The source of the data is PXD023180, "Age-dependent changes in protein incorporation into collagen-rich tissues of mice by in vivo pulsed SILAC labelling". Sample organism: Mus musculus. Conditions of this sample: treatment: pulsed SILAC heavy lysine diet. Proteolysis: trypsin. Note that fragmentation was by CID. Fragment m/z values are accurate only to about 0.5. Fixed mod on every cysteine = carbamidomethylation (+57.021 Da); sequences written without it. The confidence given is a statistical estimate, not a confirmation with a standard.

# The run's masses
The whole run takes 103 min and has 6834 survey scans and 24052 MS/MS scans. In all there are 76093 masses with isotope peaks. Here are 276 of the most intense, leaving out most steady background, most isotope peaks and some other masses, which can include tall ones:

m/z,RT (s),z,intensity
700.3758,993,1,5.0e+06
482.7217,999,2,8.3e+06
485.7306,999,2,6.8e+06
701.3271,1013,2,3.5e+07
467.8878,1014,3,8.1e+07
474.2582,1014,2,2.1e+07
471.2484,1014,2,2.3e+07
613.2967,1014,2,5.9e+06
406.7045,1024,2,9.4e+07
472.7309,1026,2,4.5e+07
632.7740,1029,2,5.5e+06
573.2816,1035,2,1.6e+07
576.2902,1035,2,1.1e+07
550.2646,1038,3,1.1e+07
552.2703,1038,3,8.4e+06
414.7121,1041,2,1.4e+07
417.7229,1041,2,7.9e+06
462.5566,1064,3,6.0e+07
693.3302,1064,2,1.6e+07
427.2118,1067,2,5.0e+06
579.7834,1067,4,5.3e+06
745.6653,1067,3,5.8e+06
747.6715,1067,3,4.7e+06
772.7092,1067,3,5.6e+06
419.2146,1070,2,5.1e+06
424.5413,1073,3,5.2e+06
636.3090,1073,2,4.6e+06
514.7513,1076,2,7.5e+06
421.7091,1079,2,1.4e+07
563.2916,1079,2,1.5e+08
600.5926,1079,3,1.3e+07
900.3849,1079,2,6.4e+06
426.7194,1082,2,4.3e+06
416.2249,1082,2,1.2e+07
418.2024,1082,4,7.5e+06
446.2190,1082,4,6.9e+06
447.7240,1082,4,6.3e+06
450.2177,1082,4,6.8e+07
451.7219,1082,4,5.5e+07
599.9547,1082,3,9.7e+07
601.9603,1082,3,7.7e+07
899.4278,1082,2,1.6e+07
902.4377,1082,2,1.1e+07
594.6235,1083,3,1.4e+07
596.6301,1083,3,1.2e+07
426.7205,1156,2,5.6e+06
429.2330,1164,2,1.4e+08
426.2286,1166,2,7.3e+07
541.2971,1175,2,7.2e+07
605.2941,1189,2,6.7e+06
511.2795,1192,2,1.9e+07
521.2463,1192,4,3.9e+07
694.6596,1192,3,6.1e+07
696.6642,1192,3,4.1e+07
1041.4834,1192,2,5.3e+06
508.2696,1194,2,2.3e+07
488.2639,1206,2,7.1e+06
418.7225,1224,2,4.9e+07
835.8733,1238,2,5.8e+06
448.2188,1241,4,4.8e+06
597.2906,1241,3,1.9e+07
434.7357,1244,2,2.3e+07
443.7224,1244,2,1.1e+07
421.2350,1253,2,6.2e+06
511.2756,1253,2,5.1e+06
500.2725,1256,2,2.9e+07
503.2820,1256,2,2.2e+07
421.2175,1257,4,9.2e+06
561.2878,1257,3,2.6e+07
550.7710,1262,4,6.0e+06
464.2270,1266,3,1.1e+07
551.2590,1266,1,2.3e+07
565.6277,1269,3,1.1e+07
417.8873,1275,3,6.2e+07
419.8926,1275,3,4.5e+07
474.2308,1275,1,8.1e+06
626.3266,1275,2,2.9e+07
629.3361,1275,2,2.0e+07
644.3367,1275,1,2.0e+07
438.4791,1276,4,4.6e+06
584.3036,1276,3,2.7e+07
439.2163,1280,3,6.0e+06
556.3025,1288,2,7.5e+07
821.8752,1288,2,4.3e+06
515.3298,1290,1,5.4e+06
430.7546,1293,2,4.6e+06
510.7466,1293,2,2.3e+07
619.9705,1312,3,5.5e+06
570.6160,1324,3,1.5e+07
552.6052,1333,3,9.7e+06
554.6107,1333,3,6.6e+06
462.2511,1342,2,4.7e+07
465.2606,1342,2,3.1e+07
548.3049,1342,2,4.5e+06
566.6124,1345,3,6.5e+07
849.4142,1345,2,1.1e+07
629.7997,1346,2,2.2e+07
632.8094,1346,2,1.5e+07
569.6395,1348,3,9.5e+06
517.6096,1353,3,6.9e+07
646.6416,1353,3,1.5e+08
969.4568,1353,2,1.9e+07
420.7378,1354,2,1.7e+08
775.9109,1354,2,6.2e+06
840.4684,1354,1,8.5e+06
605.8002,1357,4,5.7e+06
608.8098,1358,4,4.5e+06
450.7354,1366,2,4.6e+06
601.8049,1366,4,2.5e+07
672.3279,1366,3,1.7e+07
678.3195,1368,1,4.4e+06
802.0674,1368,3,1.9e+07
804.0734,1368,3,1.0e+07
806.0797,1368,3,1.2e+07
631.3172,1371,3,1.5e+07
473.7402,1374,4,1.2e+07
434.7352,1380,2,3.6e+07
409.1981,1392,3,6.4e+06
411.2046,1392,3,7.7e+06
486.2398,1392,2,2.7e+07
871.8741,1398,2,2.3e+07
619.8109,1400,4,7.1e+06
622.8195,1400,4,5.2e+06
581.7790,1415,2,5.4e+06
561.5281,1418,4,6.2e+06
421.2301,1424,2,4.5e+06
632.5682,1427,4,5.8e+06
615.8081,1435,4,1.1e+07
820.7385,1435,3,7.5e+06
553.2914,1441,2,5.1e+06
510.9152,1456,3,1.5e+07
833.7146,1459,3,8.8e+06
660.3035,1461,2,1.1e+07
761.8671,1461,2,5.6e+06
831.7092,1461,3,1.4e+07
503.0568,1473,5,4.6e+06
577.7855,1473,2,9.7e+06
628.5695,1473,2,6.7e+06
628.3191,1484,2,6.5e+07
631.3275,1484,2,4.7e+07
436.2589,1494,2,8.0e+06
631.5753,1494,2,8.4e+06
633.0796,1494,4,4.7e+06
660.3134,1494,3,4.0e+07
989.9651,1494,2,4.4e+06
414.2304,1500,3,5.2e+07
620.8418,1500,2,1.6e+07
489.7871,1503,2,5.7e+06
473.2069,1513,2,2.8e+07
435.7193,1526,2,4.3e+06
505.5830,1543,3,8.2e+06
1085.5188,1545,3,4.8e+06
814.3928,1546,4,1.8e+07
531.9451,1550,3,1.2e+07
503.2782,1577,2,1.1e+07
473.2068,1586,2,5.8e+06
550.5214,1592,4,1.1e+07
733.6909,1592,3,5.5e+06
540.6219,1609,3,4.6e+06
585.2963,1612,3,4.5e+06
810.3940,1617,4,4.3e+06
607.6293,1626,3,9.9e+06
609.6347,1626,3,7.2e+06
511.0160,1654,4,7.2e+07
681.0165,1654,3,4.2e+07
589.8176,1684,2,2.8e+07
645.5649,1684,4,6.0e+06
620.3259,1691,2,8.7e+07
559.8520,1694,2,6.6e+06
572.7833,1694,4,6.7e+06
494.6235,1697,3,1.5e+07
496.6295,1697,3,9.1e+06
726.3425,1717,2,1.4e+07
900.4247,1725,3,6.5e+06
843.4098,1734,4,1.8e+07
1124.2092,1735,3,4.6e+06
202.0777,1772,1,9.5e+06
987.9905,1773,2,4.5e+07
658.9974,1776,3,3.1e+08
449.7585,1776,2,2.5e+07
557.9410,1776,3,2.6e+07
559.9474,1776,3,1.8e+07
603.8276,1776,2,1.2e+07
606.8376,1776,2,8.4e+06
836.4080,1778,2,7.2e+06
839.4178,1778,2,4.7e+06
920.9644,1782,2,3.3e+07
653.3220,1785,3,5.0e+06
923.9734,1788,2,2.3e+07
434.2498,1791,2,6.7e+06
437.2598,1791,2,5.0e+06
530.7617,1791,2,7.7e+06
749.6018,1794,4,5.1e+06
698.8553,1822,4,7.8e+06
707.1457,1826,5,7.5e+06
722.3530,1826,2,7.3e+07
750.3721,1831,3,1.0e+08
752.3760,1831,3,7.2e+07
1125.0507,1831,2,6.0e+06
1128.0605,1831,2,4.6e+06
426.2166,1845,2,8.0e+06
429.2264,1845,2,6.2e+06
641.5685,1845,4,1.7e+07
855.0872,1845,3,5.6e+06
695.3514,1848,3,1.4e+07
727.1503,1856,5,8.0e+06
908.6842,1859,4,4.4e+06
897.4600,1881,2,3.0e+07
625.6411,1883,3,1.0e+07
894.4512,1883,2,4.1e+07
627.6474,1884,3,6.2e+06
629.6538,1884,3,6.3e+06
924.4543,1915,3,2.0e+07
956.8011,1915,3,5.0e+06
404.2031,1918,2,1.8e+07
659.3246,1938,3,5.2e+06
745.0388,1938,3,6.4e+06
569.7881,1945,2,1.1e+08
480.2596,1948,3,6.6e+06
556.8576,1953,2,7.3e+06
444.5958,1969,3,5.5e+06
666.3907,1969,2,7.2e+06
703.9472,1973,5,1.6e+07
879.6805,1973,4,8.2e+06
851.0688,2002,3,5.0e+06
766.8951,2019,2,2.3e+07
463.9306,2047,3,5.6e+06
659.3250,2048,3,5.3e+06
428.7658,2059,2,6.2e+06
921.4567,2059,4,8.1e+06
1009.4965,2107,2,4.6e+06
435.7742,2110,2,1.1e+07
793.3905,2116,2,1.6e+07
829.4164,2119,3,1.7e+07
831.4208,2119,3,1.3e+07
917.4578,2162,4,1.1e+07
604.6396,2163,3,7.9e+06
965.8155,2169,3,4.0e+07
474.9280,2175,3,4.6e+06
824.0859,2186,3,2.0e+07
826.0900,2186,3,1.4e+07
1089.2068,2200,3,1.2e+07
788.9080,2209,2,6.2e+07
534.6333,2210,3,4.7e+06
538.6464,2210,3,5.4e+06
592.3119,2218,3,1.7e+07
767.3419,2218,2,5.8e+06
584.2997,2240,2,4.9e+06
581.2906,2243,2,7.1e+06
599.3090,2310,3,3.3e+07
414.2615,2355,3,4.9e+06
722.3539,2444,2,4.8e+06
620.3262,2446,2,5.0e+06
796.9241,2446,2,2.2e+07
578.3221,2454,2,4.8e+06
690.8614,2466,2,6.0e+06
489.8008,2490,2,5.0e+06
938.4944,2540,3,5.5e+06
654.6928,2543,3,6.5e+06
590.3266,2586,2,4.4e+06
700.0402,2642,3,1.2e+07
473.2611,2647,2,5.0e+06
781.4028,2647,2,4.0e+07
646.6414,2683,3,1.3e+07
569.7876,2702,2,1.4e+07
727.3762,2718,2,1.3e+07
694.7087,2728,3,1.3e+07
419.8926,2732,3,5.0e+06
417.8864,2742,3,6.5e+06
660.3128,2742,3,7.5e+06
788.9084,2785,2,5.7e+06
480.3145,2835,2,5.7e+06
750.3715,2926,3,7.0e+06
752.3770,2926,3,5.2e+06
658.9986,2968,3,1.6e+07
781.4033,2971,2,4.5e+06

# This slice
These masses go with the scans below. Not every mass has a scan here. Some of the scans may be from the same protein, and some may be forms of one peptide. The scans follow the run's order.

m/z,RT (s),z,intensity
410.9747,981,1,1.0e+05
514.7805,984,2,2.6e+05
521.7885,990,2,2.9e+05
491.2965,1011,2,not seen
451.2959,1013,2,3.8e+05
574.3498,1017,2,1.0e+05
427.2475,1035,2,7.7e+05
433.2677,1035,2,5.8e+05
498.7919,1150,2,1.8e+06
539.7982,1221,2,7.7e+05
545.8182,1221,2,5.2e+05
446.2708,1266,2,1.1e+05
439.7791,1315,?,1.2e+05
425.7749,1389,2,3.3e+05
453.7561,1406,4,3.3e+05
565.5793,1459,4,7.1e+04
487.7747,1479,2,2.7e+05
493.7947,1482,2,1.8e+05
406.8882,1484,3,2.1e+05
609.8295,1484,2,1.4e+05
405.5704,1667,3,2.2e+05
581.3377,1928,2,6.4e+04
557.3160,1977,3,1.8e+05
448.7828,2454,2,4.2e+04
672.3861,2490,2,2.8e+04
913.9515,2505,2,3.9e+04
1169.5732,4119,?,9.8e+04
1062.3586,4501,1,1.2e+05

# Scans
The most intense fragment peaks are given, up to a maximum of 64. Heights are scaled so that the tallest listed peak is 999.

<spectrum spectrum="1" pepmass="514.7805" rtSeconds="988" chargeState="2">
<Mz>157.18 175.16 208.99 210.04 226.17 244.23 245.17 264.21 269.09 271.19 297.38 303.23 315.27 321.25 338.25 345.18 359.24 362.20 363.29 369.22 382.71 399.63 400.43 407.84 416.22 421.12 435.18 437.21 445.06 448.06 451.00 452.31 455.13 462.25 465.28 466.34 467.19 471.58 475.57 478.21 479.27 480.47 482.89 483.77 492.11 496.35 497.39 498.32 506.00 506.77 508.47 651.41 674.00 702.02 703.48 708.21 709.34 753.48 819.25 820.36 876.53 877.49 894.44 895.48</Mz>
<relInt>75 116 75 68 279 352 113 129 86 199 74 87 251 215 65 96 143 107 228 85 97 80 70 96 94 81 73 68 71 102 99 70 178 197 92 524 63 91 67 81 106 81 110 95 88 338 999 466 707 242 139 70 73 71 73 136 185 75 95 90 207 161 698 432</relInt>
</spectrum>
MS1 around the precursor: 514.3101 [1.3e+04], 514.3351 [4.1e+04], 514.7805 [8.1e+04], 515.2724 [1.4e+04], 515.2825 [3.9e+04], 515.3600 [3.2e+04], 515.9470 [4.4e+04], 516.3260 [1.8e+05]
Peak assignments: y3 +QGK[Label:13C(6)] 338.25 | y4 +N 452.31 | y6 +AQ 651.41 | y7 +G 708.21 | y9 +GE 894.44 | b3 +K[Label:13C(6)]GE 321.25 | b9 876.53 | y4-17 435.18 | b2-17 175.16 | b3-18 303.23 | precursor-18^2+ 506.00 | y9 13C 895.48
Call: K[Label:13C(6)]GEGAQNQGK[Label:13C(6)] (confidence 99%)

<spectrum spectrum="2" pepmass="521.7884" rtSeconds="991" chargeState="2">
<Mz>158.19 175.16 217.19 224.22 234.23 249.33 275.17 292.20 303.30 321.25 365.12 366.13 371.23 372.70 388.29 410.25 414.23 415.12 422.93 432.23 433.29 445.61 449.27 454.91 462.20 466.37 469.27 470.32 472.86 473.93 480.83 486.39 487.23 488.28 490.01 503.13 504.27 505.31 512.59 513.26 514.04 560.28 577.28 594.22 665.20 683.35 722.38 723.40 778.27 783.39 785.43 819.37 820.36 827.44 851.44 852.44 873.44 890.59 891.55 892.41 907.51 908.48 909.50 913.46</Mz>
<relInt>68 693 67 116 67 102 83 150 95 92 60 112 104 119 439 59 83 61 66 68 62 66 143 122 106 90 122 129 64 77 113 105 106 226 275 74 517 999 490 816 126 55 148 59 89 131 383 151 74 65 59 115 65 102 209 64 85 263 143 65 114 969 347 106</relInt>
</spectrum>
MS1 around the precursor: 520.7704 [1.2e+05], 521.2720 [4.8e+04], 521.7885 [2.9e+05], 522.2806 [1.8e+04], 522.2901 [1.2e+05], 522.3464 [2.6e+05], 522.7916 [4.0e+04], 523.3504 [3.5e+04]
Peak assignments: y2 +AK[Label:13C(6)] 224.22 | y4 +NQ 466.37 | y5 +Q 594.22 | y7 +GA 722.38 | y8 +E 851.44 | y9 +G 908.48 | y9^2+ 454.91 | b3 +K[Label:13C(6)]GE 321.25 | b5 +GA 449.27 | b6 +Q 577.28 | b8 +NQ 819.37 | b8^2+ 410.25 | b2-17 175.16 | b5-17 432.23 | b6-17 560.28 | b9-17 873.44 | precursor-18^2+ 513.26 | y7 13C 723.40 | b8 13C 820.36 | y8 13C 852.44 | y9 13C 909.50
Call: K[Label:13C(6)]GEGAQNQAK[Label:13C(6)] (confidence 99%)

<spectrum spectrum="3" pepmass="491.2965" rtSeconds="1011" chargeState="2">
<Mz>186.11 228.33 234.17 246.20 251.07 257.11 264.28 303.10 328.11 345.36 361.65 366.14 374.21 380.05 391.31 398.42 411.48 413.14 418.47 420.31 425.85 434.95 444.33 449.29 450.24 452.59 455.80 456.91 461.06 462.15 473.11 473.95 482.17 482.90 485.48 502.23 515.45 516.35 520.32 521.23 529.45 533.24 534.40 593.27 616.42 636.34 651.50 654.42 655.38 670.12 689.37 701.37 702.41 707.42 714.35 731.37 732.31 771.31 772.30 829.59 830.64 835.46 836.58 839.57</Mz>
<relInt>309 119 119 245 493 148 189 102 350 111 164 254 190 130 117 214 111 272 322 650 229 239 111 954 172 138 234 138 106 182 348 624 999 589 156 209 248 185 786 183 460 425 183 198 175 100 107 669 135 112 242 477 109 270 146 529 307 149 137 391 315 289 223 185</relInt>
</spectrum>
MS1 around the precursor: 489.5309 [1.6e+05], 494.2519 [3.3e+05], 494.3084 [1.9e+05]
Peak assignments: y3 +VKK 374.21 | y4 +K 502.23 | y5 +N 616.42 | y6 +D 731.37 | y7^2+ +H 434.95 | b2 +IH 251.07 | b3 +D 366.14 | b6 +NKV 707.42 | b7 +K 835.46 | y6-17 714.35 | b4-18 462.15 | b6-18 689.37 | precursor-18^2+ 482.17 | y6 13C 732.31
Call: IHDNKVKK (confidence 99%)

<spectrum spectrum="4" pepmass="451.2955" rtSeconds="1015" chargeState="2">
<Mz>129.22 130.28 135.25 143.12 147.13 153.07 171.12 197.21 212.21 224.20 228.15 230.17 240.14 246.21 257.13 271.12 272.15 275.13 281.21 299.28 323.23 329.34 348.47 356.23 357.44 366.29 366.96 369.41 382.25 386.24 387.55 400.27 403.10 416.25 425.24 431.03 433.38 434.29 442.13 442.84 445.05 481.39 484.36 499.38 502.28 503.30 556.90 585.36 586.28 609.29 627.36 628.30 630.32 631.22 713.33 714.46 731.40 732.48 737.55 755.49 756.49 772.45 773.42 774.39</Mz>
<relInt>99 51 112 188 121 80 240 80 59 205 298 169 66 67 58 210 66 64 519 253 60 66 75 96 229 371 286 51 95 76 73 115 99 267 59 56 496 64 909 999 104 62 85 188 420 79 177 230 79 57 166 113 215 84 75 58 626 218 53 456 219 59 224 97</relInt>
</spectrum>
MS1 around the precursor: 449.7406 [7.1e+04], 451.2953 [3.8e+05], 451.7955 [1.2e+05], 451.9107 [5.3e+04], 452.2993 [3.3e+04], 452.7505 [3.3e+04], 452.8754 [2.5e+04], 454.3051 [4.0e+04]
Peak assignments: y1 +K 147.13 | y2 +K 275.13 | y3 +Q 403.10 | y4 +V 502.28 | y5 +K 630.32 | y6 +T 731.40 | y6^2+ 366.29 | b2 +AV 171.12 | b3 +T 272.15 | b4 +K 400.27 | b5 +V 499.38 | b6 +Q 627.36 | b7 +K 755.49 | y2-18 257.13 | y3-17 386.24 | b2-18 153.07 | b4-18 382.25 | b5-18 481.39 | b6-18 609.29 | b7-18 737.55 | a2 143.12 | precursor-18^2+ 442.13 | y4 13C 503.30 | y5 13C 631.22 | y6 13C 732.48 | b7 13C 756.49
Call: AVTKVQKK (confidence 99%)

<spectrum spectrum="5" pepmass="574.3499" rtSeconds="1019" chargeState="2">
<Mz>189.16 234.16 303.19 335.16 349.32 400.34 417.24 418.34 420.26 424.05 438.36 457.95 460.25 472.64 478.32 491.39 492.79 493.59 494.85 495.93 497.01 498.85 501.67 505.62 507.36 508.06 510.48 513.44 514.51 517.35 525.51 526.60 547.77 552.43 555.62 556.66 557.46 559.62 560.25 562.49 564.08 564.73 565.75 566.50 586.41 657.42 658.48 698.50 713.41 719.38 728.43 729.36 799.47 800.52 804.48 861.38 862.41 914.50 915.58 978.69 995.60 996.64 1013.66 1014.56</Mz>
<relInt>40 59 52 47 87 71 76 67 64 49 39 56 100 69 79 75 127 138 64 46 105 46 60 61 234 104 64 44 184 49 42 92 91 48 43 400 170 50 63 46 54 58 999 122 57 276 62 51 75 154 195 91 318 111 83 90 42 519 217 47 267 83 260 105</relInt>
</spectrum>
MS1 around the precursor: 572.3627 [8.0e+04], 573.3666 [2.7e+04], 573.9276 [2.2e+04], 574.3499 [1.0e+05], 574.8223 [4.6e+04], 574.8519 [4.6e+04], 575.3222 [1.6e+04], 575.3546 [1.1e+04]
Peak assignments: y5 586.41 | y6 +A 657.42 | y7 +A 728.43 | y8 +A 799.47 | y8^2+ 400.34 | y9 +D 914.50 | y9^2+ 457.95 | y10 +V 1013.66 | y10^2+ 507.36 | b2 +K[Label:13C(6)]V 234.16 | b3 +D 349.32 | b4 +A 420.26 | b5 +A 491.39 | b8 +ANQ 804.48 | b9 +G 861.38 | b10 +K[Label:13C(6)] 995.60 | precursor-18^2+ 565.75 | y7 13C 729.36 | y8 13C 800.52 | b9 13C 862.41 | y9 13C 915.58 | b10 13C 996.64 | y10 13C 1014.56
Call: K[Label:13C(6)]VDAAANQGK[Label:13C(6)]K[Label:13C(6)] (confidence 99%)

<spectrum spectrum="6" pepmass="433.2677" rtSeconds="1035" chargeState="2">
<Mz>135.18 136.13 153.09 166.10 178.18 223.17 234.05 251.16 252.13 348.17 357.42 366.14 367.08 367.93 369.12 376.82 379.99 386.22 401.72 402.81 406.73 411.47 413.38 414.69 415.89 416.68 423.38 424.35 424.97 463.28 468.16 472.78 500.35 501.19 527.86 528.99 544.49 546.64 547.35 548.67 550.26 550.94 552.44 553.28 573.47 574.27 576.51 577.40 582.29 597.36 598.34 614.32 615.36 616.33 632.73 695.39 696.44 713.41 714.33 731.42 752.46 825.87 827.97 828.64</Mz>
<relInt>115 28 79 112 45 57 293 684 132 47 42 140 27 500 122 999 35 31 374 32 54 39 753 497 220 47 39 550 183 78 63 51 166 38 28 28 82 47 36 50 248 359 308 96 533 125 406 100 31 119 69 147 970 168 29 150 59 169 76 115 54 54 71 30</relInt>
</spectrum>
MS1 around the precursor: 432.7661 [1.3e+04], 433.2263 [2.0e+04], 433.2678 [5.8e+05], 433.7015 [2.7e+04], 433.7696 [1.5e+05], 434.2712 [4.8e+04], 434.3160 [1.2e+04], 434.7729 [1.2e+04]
Relative to scan 3, the neutral mass is about 116.06 Da lighter. Shared peaks include scan 3's b2 and b3. Moved by the same mass, divided by the ion's charge: that scan's y4 to 386.22 (y3 here), y5 to 500.35 (y4 here), y6 to 615.36 (y5 here), y7^2+ to 376.82 (y6^2+ here).
Peak assignments: y1 +K[Label:13C(6)] 153.09 | y3 +K[Label:13C(6)]V 386.22 | y4 +N 500.35 | y5 +D 615.36 | y6 +H 752.46 | y6^2+ 376.82 | b2 +IH 251.16 | b3 +D 366.14 | b5 +NK[Label:13C(6)] 614.32 | b6 +V 713.41 | y1-18 135.18 | b3-18 348.17 | b6-18 695.39 | a2 223.17 | y5-18 or b5-17 597.36 | precursor-18^2+ 424.35 | b3 13C 367.08 | y4 13C 501.19 | y5 13C 616.33 | b6 13C 714.33
Call: IHDNK[Label:13C(6)]VK[Label:13C(6)] (confidence 99%)

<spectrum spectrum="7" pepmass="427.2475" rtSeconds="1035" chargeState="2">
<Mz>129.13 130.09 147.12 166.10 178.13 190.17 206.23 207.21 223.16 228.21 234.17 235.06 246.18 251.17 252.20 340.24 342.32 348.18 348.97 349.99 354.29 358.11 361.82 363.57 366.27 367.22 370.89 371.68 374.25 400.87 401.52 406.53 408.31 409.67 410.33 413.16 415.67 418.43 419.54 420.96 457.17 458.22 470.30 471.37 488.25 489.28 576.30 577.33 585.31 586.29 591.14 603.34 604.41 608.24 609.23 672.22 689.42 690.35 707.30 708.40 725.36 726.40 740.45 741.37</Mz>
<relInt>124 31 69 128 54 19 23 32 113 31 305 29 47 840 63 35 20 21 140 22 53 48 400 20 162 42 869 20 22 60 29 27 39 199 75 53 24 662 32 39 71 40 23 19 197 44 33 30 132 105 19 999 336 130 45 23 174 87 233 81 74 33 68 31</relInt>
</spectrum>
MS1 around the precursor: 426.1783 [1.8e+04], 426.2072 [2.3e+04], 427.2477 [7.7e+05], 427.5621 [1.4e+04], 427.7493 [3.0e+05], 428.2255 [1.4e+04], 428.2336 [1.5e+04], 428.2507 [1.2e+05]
Compared with scan 6, this peptide measures about 12.04 Da lighter. The peaks in common include scan 6's b2 and b3. Moved by the same mass, divided by the ion's charge: that scan's y3 to 374.25, y4 to 488.25, y5 to 603.34, y6 to 740.45, y6^2+ to 370.89.
Peak assignments: y1 +K 147.12 | y2 +V 246.18 | y3 +K 374.25 | y4 +N 488.25 | y5 +D 603.34 | y6 +H 740.45 | y6^2+ 370.89 | b2 +IH 251.17 | b3 +D 366.27 | b5 +NK 608.24 | b6 +V 707.30 | y1-18 129.13 | y2-18 228.21 | y5-18 585.31 | b3-18 348.18 | b6-18 689.42 | a2 223.16 | precursor-18^2+ 418.43 | b3 13C 367.22 | y4 13C 489.28 | y5 13C 604.41 | b5 13C 609.23 | b6 13C 708.40 | y6 13C 741.37
Call: IHDNKVK (confidence 99%)

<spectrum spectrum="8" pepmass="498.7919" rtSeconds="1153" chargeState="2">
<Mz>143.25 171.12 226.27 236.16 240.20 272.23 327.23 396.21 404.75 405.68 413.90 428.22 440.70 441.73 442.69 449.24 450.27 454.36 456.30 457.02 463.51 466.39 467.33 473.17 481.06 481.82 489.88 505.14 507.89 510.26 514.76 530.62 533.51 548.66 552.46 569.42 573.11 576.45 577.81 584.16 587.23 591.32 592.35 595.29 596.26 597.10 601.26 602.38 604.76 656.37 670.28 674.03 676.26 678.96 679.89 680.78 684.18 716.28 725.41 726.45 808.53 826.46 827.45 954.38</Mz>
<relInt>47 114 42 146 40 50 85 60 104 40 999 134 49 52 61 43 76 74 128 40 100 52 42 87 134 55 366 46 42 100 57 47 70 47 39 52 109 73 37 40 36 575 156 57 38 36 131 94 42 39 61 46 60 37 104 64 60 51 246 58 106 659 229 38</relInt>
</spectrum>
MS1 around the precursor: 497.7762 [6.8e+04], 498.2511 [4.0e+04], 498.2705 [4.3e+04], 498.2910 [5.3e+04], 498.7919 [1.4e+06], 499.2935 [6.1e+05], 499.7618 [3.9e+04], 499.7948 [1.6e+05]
Peak assignments: y2 +SK[Label:13C(6)] 240.20 | y3 +S 327.23 | y4 +T 428.22 | y5 +Y 591.32 | y6 +K[Label:13C(6)] 725.41 | y7 +T 826.46 | y7^2+ 413.90 | y8^2+ +V 463.51 | b2 +AV 171.12 | b3 +T 272.23 | b5 +K[Label:13C(6)]Y 569.42 | y7-18 808.53 | y7-18^2+ 404.75 | precursor-18^2+ 489.88 | y5 13C 592.35 | y6 13C 726.45
Call: AVTK[Label:13C(6)]YTSSK[Label:13C(6)] (confidence 99%)

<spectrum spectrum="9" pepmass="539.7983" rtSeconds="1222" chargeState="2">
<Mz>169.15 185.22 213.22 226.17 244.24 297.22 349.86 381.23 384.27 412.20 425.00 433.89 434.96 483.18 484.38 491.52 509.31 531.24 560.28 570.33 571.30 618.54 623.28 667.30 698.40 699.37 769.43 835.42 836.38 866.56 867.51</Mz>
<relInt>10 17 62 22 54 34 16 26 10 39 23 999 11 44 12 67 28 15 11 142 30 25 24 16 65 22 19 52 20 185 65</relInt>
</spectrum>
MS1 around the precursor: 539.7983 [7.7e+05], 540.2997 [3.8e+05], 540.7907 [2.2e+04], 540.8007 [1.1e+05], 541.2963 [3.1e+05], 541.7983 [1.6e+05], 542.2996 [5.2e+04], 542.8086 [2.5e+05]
Peak assignments: y2 +PK 244.24 | y4 +PA 412.20 | y5 +A 483.18 | y6 +S 570.33 | y7 +K 698.40 | y9 +PA 866.56 | y9^2+ 433.89 | b2 +PD 213.22 | b4 +PA 381.23 | b5 +K 509.31 | b7 +SA 667.30 | b9 +PA 835.42 | y2-18 226.17 | y3-18 297.22 | y5 13C 484.38 | y6 13C 571.30 | y7 13C 699.37 | b9 13C 836.38 | y9 13C 867.51
Call: PDPAKSAPAPK (confidence 99%)

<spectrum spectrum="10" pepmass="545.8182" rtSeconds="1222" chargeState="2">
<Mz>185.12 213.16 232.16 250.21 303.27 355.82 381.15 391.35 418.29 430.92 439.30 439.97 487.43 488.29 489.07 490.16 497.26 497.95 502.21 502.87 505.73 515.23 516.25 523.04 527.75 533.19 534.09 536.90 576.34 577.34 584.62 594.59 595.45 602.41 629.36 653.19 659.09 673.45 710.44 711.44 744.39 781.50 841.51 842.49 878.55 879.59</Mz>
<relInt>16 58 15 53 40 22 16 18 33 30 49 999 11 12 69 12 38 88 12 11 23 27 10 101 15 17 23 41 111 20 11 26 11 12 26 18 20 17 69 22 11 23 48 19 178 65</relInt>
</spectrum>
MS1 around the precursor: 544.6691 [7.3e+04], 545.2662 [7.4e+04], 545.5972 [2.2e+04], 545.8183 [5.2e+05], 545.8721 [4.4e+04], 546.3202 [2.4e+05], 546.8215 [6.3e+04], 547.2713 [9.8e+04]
Relative to scan 9, the neutral mass is about 12.04 Da heavier. The peaks in common include scan 9's b2. Shifted by that mass, divided by the ion's charge: scan 9's y7 to 710.44, y9 to 878.55, y9^2+ to 439.97.
Peak assignments: y2 +PK[Label:13C(6)] 250.21 | y4 +PA 418.29 | y6 +SA 576.34 | y7 +K[Label:13C(6)] 710.44 | y7^2+ 355.82 | y8 +A 781.50 | y9 +P 878.55 | y9^2+ 439.97 | b2 +PD 213.16 | b5 +PAK[Label:13C(6)] 515.23 | b9 841.51 | y3-18 303.27 | precursor-18^2+ 536.90 | b5 13C 516.25 | y6 13C 577.34 | y7 13C 711.44 | b9 13C 842.49 | y9 13C 879.59
Call: PDPAK[Label:13C(6)]SAPAPK[Label:13C(6)] (confidence 99%)

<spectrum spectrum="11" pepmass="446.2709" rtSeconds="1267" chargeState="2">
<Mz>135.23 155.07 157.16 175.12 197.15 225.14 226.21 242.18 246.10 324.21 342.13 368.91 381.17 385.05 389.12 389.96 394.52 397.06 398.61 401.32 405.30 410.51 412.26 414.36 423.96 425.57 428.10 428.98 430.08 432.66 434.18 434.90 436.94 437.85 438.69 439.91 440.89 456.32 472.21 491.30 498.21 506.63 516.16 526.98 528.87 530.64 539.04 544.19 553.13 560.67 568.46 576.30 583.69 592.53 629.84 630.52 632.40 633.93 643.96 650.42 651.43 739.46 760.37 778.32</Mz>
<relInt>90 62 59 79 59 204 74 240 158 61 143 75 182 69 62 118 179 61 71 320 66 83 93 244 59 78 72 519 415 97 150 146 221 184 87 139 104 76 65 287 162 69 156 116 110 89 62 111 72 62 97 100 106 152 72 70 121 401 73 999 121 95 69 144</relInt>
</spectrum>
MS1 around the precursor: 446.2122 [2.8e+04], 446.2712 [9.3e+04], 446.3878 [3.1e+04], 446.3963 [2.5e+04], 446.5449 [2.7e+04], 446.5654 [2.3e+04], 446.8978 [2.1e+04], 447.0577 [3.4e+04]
Peak assignments: y3 +TFK[Label:13C(6)] 401.32 | y4 +D 516.16 | y5 +K[Label:13C(6)] 650.42 | y6^2+ +Q 389.96 | b2 +IQ 242.18 | b4 +K[Label:13C(6)]D 491.30 | b6 +TF 739.46 | y1-18 135.23 | y5-18 632.40 | y6-18 760.37 | b2-17 225.14 | y5 13C 651.43
Call: IQK[Label:13C(6)]DTFK[Label:13C(6)] (confidence 99%)

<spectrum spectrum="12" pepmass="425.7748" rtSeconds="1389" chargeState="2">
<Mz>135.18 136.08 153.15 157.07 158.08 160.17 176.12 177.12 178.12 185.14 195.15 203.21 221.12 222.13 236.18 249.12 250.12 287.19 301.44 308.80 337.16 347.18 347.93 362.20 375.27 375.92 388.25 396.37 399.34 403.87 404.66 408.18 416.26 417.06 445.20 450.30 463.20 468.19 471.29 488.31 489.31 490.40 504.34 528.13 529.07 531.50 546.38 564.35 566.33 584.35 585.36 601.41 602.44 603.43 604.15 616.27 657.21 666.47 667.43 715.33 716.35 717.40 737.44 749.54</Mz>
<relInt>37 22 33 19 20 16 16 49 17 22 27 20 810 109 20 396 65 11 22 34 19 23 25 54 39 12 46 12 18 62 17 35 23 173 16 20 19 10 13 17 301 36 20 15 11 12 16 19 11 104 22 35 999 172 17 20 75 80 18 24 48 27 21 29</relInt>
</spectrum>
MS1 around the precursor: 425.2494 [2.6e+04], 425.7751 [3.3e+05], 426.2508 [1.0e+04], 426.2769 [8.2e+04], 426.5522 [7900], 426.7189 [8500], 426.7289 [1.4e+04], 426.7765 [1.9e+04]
Peak assignments: y1 +K[Label:13C(6)] 153.15 | y3 +TK[Label:13C(6)] 388.25 | y4 +T 489.31 | y5 +L 602.44 | y6 +F 749.54 | y6^2+ 375.27 | b2 +TF 249.12 | b3 +L 362.20 | y1-18 135.18 | y5-18 584.35 | a2 221.12 | precursor-18^2+ 417.06 | y4 13C 490.40 | y5 13C 603.43
Call: TFLTTK[Label:13C(6)]K[Label:13C(6)] (confidence 99%)

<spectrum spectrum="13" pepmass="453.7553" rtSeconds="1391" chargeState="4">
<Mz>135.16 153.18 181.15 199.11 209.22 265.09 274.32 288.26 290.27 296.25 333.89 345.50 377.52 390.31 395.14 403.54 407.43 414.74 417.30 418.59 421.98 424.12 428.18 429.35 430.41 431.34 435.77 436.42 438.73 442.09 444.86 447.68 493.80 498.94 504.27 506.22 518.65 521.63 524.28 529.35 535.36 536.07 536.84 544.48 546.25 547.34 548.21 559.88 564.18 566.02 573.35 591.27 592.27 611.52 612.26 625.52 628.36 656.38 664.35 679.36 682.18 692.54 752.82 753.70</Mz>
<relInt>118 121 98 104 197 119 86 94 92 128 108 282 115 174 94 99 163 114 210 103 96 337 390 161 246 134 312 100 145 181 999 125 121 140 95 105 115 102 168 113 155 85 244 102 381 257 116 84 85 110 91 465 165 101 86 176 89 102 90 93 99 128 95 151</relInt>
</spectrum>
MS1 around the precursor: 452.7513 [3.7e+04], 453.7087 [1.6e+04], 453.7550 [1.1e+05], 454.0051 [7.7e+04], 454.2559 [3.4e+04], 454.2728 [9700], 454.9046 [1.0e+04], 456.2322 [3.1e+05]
Peak assignments: y1 +K[Label:13C(6)] 153.18 | y4 +TSS 428.18 | y5 +Y 591.27 | y9^2+ 498.94 | y10^2+ +K[Label:13C(6)] 566.02 | y14^2+ 752.82 | b2 +HA 209.22 | b4 +VS 395.14 | b5 +E 524.28 | b7 +GT 682.18 | b10^2+ +K[Label:13C(6)]AV 493.80 | b11^2+ +T 544.48 | b12^2+ +K[Label:13C(6)] 611.52 | b5-18 506.22 | b7-18 664.35 | a2 181.15 | y5 13C 592.27
Call: HAVSEGTK[Label:13C(6)]AVTK[Label:13C(6)]YTSSK[Label:13C(6)] (confidence 99%)

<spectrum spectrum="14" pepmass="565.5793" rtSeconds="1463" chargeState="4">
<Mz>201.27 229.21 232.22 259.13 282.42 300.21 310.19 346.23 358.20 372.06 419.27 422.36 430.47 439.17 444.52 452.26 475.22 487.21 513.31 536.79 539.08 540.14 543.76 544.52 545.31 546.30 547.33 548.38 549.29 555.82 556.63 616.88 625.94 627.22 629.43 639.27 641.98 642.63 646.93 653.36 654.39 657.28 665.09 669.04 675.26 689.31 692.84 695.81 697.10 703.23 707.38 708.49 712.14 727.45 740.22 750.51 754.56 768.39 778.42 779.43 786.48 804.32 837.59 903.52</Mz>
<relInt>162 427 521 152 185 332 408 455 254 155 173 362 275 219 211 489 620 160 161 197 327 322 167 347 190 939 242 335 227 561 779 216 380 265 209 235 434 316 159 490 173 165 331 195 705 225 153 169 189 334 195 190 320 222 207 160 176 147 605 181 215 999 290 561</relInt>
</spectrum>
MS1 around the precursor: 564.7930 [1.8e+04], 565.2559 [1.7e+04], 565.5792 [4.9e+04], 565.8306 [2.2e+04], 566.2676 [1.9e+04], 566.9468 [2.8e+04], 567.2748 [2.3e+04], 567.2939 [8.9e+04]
Peak assignments: y4 422.36 | y5 +K[Label:13C(6)] 556.63 | y6 +P 653.36 | y8 +PS 837.59 | y8^2+ 419.27 | y12^2+ 625.94 | y13^2+ +K[Label:13C(6)] 692.84 | b7 707.38 | b8 +A 778.42 | b14^2+ 712.14 | b14^3+ 475.22 | b16^2+ +PS 804.32 | b4-18 358.20 | b7-18 689.31 | y6 13C 654.39 | b8 13C 779.43
Call: SGPK[Label:13C(6)]PFSAPK[Label:13C(6)]PQTSPSPK[Label:13C(6)]PATK[Label:13C(6)] (confidence 99%)

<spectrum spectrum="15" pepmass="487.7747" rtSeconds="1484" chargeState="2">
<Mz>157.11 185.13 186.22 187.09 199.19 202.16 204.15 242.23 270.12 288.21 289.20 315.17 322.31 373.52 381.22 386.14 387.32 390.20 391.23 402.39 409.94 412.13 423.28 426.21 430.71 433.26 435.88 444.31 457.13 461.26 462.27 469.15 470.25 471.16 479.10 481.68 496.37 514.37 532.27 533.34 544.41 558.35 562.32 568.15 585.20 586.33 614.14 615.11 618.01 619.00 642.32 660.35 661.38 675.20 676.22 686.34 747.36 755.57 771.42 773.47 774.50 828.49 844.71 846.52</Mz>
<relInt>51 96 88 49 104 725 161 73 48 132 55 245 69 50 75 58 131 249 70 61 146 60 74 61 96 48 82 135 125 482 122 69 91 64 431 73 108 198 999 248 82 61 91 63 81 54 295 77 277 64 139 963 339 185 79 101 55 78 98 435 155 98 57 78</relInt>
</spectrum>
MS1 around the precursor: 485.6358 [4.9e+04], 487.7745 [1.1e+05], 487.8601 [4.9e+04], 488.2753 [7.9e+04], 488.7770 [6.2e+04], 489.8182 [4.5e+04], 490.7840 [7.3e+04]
Peak assignments: y2 +GK 204.15 | y3 +W 390.20 | y4 +A 461.26 | y5 +A 532.27 | y6 +K 660.35 | y7 +I 773.47 | y7^2+ 387.32 | b2 +SN 202.16 | b3 +I 315.17 | b5 +KA 514.37 | b6 +A 585.20 | b7 +W 771.42 | b8 +G 828.49 | b2-17 185.13 | b4-17 426.21 | b5-18 496.37 | y8^2+ or y4-17 444.31 | precursor-18^2+ 479.10 | y3 13C 391.23 | y4 13C 462.27 | y5 13C 533.34 | y6 13C 661.38 | y7 13C 774.50
Call: SNIKAAWGK (confidence 99%)

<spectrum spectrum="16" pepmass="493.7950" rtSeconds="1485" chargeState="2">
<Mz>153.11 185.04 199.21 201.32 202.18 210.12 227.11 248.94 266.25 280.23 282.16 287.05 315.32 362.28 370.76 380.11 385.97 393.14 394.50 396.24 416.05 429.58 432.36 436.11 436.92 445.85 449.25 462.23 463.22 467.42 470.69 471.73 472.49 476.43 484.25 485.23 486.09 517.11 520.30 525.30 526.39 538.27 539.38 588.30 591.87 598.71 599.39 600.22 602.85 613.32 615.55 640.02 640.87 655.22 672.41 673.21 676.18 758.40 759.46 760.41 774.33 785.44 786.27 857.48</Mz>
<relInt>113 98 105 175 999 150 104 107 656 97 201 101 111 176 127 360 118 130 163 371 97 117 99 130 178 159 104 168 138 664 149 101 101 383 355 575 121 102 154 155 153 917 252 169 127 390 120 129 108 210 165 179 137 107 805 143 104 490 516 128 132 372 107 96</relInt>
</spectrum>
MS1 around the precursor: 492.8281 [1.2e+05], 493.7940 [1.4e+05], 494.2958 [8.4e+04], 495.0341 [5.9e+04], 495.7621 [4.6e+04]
Compared with scan 15, the neutral mass is about 12.04 Da heavier. Recurring here: that scan's b2. Moved by the same mass: scan 15's y6 to 672.41, y7 to 785.44.
Peak assignments: y1 +K[Label:13C(6)] 153.11 | y2 +G 210.12 | y3 +W 396.24 | y4 +A 467.42 | y5 +A 538.27 | y6 +K[Label:13C(6)] 672.41 | y7 +I 785.44 | b2 +SN 202.18 | b4 +IK[Label:13C(6)] 449.25 | b5 +A 520.30 | b2-17 185.04 | b7-18 759.46 | y5 13C 539.38 | y7 13C 786.27
Call: SNIK[Label:13C(6)]AAWGK[Label:13C(6)] (confidence 99%)

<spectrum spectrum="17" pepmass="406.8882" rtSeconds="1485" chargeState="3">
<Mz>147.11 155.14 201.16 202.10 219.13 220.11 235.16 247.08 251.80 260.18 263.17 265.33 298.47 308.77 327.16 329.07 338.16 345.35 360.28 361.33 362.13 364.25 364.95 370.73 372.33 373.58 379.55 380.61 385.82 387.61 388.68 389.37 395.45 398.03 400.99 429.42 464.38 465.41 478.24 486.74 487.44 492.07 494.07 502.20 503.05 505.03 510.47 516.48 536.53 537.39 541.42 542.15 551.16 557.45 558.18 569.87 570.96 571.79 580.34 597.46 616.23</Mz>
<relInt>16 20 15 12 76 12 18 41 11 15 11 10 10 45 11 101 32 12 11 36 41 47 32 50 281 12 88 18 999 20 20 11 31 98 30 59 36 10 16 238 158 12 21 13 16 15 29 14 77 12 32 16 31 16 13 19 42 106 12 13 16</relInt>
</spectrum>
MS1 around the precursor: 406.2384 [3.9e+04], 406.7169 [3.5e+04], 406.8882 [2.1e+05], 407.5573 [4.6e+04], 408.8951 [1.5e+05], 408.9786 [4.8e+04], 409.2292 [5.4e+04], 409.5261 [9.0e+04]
Peak assignments: y5^2+ 308.77 | y7^2+ +LQ 429.42 | y8^2+ +D 486.74 | b2 +M[Oxidation]V 247.08 | b3 +D 362.13 | a2 219.13
Call: M[Oxidation]VDLQNNKIK (confidence 99%)

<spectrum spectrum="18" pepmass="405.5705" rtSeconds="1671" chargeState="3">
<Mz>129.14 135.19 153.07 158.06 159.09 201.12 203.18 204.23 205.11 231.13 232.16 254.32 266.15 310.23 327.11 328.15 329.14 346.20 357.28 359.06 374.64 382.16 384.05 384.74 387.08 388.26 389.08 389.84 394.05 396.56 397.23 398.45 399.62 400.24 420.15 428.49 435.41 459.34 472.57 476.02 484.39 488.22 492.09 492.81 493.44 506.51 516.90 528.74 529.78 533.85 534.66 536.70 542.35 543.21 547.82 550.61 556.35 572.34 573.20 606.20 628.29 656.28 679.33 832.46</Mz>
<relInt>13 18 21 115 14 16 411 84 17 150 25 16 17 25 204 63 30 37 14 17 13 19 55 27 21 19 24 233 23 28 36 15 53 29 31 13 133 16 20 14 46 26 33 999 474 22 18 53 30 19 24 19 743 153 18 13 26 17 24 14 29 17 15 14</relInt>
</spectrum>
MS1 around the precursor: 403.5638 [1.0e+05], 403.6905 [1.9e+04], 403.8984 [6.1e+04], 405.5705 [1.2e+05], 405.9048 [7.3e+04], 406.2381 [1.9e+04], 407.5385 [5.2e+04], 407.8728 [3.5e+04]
Peak assignments: y1 +K[Label:13C(6)] 153.07 | y3 +K[Label:13C(6)]I 400.24 | y5 +NN 628.29 | y7^2+ +LQ 435.41 | y8^2+ +D 492.81 | y9^2+ +V 542.35 | b2 +MV 231.13 | b3 +D 346.20 | a2 203.18
Call: MVDLQNNK[Label:13C(6)]IK[Label:13C(6)] (confidence 99%)

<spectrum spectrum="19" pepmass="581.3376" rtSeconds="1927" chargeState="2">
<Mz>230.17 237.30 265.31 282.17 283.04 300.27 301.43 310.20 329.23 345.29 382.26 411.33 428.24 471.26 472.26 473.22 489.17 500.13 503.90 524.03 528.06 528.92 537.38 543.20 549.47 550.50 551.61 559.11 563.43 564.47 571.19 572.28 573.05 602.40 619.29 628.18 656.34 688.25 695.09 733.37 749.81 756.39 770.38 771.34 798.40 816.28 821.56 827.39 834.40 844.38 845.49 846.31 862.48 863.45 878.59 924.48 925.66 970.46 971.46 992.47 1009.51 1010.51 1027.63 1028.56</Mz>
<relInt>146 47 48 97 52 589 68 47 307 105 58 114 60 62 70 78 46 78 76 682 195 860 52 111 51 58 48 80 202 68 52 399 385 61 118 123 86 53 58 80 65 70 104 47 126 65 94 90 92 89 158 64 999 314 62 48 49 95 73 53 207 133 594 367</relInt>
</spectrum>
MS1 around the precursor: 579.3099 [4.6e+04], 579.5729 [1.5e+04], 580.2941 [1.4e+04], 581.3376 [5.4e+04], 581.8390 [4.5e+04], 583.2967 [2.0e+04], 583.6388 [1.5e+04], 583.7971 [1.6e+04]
Peak assignments: y2 +FK[Label:13C(6)] 300.27 | y4 +NE 543.20 | y5 +I 656.34 | y6 +N 770.38 | y8 +SL 970.46 | y9 +G 1027.63 | b6 619.29 | b7 +N 733.37 | b8 +E 862.48 | b9 +F 1009.51 | y2-18 282.17 | b5-17 489.17 | b6-17 602.40 | b8-18 844.38 | b8-17 845.49 | b9-17 992.47 | a8 834.40 | precursor-18^2+ 572.28 | y6 13C 771.34 | b8-17 13C 846.31 | b8 13C 863.45 | y8 13C 971.46 | y9 13C 1028.56
Call: K[Label:13C(6)]GSLNINEFK[Label:13C(6)] (confidence 99%)

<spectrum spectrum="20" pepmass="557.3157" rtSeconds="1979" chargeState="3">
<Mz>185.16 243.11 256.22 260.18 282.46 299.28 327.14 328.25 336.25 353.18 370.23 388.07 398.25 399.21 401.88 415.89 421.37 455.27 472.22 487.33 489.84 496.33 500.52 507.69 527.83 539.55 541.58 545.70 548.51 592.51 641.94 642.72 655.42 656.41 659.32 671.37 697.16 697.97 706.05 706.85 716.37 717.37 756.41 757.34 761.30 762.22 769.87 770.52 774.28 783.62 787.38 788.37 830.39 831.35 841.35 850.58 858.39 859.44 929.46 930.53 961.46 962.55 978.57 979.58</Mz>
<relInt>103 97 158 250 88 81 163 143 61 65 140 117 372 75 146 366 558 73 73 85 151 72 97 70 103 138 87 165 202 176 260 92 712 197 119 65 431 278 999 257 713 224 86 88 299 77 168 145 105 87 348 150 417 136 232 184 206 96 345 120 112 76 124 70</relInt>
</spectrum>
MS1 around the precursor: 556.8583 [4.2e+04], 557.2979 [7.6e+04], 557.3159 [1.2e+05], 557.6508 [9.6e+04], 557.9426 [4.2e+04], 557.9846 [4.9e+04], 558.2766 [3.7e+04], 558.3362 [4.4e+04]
Peak assignments: y6 655.42 | y7 +Q 783.62 | y10^2+ +ASL 527.83 | y11^2+ +E 592.51 | y12^2+ +V 641.94 | y13^2+ +Q 706.05 | y14^2+ +Q 769.87 | b2 +MQ 260.18 | b3 +Q 388.07 | b4 +V 487.33 | b7 +EAS 774.28 | b2-17 243.11 | b3-18 370.23 | a6 659.32 | y6 13C 656.41
Call: MQQVEASLQPGTLK[Label:13C(6)]K[Label:13C(6)] (confidence 99%)

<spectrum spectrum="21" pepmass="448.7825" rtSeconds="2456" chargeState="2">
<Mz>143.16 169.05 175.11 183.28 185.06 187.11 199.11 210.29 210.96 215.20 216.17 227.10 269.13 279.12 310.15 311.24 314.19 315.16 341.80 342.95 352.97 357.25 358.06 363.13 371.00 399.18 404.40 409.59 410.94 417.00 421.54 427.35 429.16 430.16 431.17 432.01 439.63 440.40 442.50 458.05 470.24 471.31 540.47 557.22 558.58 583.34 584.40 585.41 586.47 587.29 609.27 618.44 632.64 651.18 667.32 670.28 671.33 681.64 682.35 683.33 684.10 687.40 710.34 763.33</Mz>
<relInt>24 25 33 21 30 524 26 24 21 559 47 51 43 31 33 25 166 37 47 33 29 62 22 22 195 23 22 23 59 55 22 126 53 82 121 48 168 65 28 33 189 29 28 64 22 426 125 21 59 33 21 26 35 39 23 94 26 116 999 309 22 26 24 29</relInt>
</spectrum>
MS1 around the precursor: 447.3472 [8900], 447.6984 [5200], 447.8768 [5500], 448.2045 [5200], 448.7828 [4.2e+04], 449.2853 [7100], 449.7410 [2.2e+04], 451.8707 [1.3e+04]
Peak assignments: y3 +M[Oxidation]GK[Label:13C(6)] 357.25 | y4 +L 470.24 | y5 +L 583.34 | y6 +V 682.35 | b2 +TL 215.20 | b3 +V 314.19 | b4 +L 427.35 | b5 +L 540.47 | b6 +M[Oxidation] 687.40 | a2 187.11 | precursor-18^2+ 439.63 | y4 13C 471.31 | y5 13C 584.40 | y6 13C 683.33
Call: TLVLLM[Oxidation]GK[Label:13C(6)] (confidence 99%)

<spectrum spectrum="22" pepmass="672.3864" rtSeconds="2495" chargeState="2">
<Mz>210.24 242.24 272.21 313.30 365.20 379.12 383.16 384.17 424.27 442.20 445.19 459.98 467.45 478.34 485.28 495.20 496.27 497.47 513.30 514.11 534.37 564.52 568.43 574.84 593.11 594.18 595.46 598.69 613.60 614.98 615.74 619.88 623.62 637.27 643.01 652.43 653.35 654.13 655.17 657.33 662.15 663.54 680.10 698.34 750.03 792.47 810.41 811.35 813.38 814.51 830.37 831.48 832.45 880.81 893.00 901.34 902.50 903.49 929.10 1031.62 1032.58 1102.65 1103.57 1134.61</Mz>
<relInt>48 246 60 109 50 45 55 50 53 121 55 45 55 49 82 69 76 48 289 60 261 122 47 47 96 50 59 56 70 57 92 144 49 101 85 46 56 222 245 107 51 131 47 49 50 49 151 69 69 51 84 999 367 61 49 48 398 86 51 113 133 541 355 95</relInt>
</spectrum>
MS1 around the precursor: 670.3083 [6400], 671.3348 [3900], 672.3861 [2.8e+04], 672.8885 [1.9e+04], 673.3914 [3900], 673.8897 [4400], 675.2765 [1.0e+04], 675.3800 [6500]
Peak assignments: y2 +GK[Label:13C(6)] 210.24 | y6 534.37 | y9 +PSL 831.48 | y10 +A 902.50 | y11 +E 1031.62 | y12 +A 1102.65 | y13^2+ +Q 615.74 | b2 +LQ 242.24 | b3 +A 313.30 | b4 +E 442.20 | b5 +A 513.30 | b8 +PSL 810.41 | b12 1134.61 | y9-18 813.38 | b4-18 424.27 | b5-18 495.20 | b5-17 496.27 | b8-18 792.47 | a5 485.28 | precursor-18^2+ 663.54 | b5 13C 514.11 | b8 13C 811.35 | y9 13C 832.45 | y10 13C 903.49 | y12 13C 1103.57
Call: LQAEAPSLGPGLGK[Label:13C(6)] (confidence 99%)

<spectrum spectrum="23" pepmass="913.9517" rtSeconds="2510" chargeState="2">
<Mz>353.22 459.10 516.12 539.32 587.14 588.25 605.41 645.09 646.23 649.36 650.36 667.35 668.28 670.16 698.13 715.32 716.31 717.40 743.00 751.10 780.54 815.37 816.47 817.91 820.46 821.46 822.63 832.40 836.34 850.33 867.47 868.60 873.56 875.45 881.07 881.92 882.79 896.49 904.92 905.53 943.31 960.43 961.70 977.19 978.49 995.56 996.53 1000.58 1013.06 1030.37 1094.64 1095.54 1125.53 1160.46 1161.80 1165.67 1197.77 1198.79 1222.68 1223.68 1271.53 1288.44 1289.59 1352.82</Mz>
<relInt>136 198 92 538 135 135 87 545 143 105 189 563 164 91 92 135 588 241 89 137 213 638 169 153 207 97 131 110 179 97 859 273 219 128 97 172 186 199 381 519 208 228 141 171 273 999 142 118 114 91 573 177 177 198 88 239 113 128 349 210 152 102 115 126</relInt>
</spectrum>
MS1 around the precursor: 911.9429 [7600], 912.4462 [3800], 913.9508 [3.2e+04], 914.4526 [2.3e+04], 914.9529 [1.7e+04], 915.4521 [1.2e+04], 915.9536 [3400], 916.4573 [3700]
Peak assignments: y3 +LSK[Label:13C(6)] 353.22 | y5 +GE 539.32 | y6 +Q 667.35 | y7 +I 780.54 | y8 +S 867.47 | y9 +Q 995.56 | y10 +V 1094.64 | y11 +A 1165.67 | y12 +G 1222.68 | b8 832.40 | b9 +Q 960.43 | b11 +SI 1160.46 | y6-18 649.36 | y6-17 650.36 | y9-17 978.49 | b4-17 459.10 | b5-18 587.14 | b7-18 715.32 | b7-17 716.31 | b8-17 815.37 | b9-17 943.31 | b10-17 1030.37 | b12-17 1271.53 | precursor-18^2+ 904.92 | y6 13C 668.28 | b7-17 13C 717.40 | b8-17 13C 816.47 | y8 13C 868.60 | y9 13C 996.53 | y10 13C 1095.54 | y12 13C 1223.68
Call: QAEM[Oxidation]EGAVQSIQGELSK[Label:13C(6)] (confidence 99%)

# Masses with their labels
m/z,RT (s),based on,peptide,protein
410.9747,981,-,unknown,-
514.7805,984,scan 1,K[Label:13C(6)]GEGAQNQGK[Label:13C(6)],Rrbp1
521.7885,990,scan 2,K[Label:13C(6)]GEGAQNQAK[Label:13C(6)],Rrbp1
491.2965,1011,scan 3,IHDNKVKK,Aspn
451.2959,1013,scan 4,AVTKVQKK,H2bc18
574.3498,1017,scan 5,K[Label:13C(6)]VDAAANQGK[Label:13C(6)]K[Label:13C(6)],Rrbp1
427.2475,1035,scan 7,IHDNKVK,Aspn
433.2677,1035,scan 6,IHDNK[Label:13C(6)]VK[Label:13C(6)],Aspn
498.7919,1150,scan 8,AVTK[Label:13C(6)]YTSSK[Label:13C(6)],H2bc7 (or a close relative)
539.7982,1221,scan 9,PDPAKSAPAPK,H2bc18
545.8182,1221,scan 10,PDPAK[Label:13C(6)]SAPAPK[Label:13C(6)],H2bc18
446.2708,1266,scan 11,IQK[Label:13C(6)]DTFK[Label:13C(6)],Aspn
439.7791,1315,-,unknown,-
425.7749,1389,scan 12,TFLTTK[Label:13C(6)]K[Label:13C(6)],Aspn
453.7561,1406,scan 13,HAVSEGTK[Label:13C(6)]AVTK[Label:13C(6)]YTSSK[Label:13C(6)],H2bc7 (or a close relative)
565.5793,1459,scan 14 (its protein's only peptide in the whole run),SGPK[Label:13C(6)]PFSAPK[Label:13C(6)]PQTSPSPK[Label:13C(6)]PATK[Label:13C(6)],Cap1 (rests on one peptide)
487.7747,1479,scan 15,SNIKAAWGK,Hba (or a close relative)
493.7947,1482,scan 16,SNIK[Label:13C(6)]AAWGK[Label:13C(6)],Hba (or a close relative)
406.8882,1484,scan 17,M[Oxidation]VDLQNNKIK,Aspn
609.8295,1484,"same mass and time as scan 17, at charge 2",M[Oxidation]VDLQNNKIK,Aspn
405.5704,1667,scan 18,MVDLQNNK[Label:13C(6)]IK[Label:13C(6)],Aspn
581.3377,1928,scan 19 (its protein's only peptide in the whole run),K[Label:13C(6)]GSLNINEFK[Label:13C(6)],S100a13 (rests on one peptide)
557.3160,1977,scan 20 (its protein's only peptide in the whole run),MQQVEASLQPGTLK[Label:13C(6)]K[Label:13C(6)],Serpina3b (rests on one peptide)
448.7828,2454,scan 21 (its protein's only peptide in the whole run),TLVLLM[Oxidation]GK[Label:13C(6)],Pfn1 (rests on one peptide)
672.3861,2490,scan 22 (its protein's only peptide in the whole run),LQAEAPSLGPGLGK[Label:13C(6)],Col17a1 (rests on one peptide)
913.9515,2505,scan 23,QAEM[Oxidation]EGAVQSIQGELSK[Label:13C(6)],Cavin1
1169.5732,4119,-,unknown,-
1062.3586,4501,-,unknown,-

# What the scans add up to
- Scans 1, 2 and 5: 3 peptides of Ribosome-binding protein 1 (Rrbp1, Q99PL5). These scans cover residues 210-229 and 792-802 of its 1605 residues.
- Scans 3, 6, 7, 11, 12, 17 and 18: 5 peptides of Asporin (Aspn, Q99MQ4). These scans cover residues 99-108, 138-144 and 171-185 of its 373 residues.
- Scans 4, 9 and 10: 2 peptides of Histone H2B type 2-B (H2bc18, Q64525). These scans cover residues 2-12 and 18-25 of its 126 residues.
- Scans 8 and 13: 2 peptides of Histone H2B type 1-F/J/L (H2bc7, P10853). These scans cover residues 110-126 of its 126 residues. Each could also come from a close relative.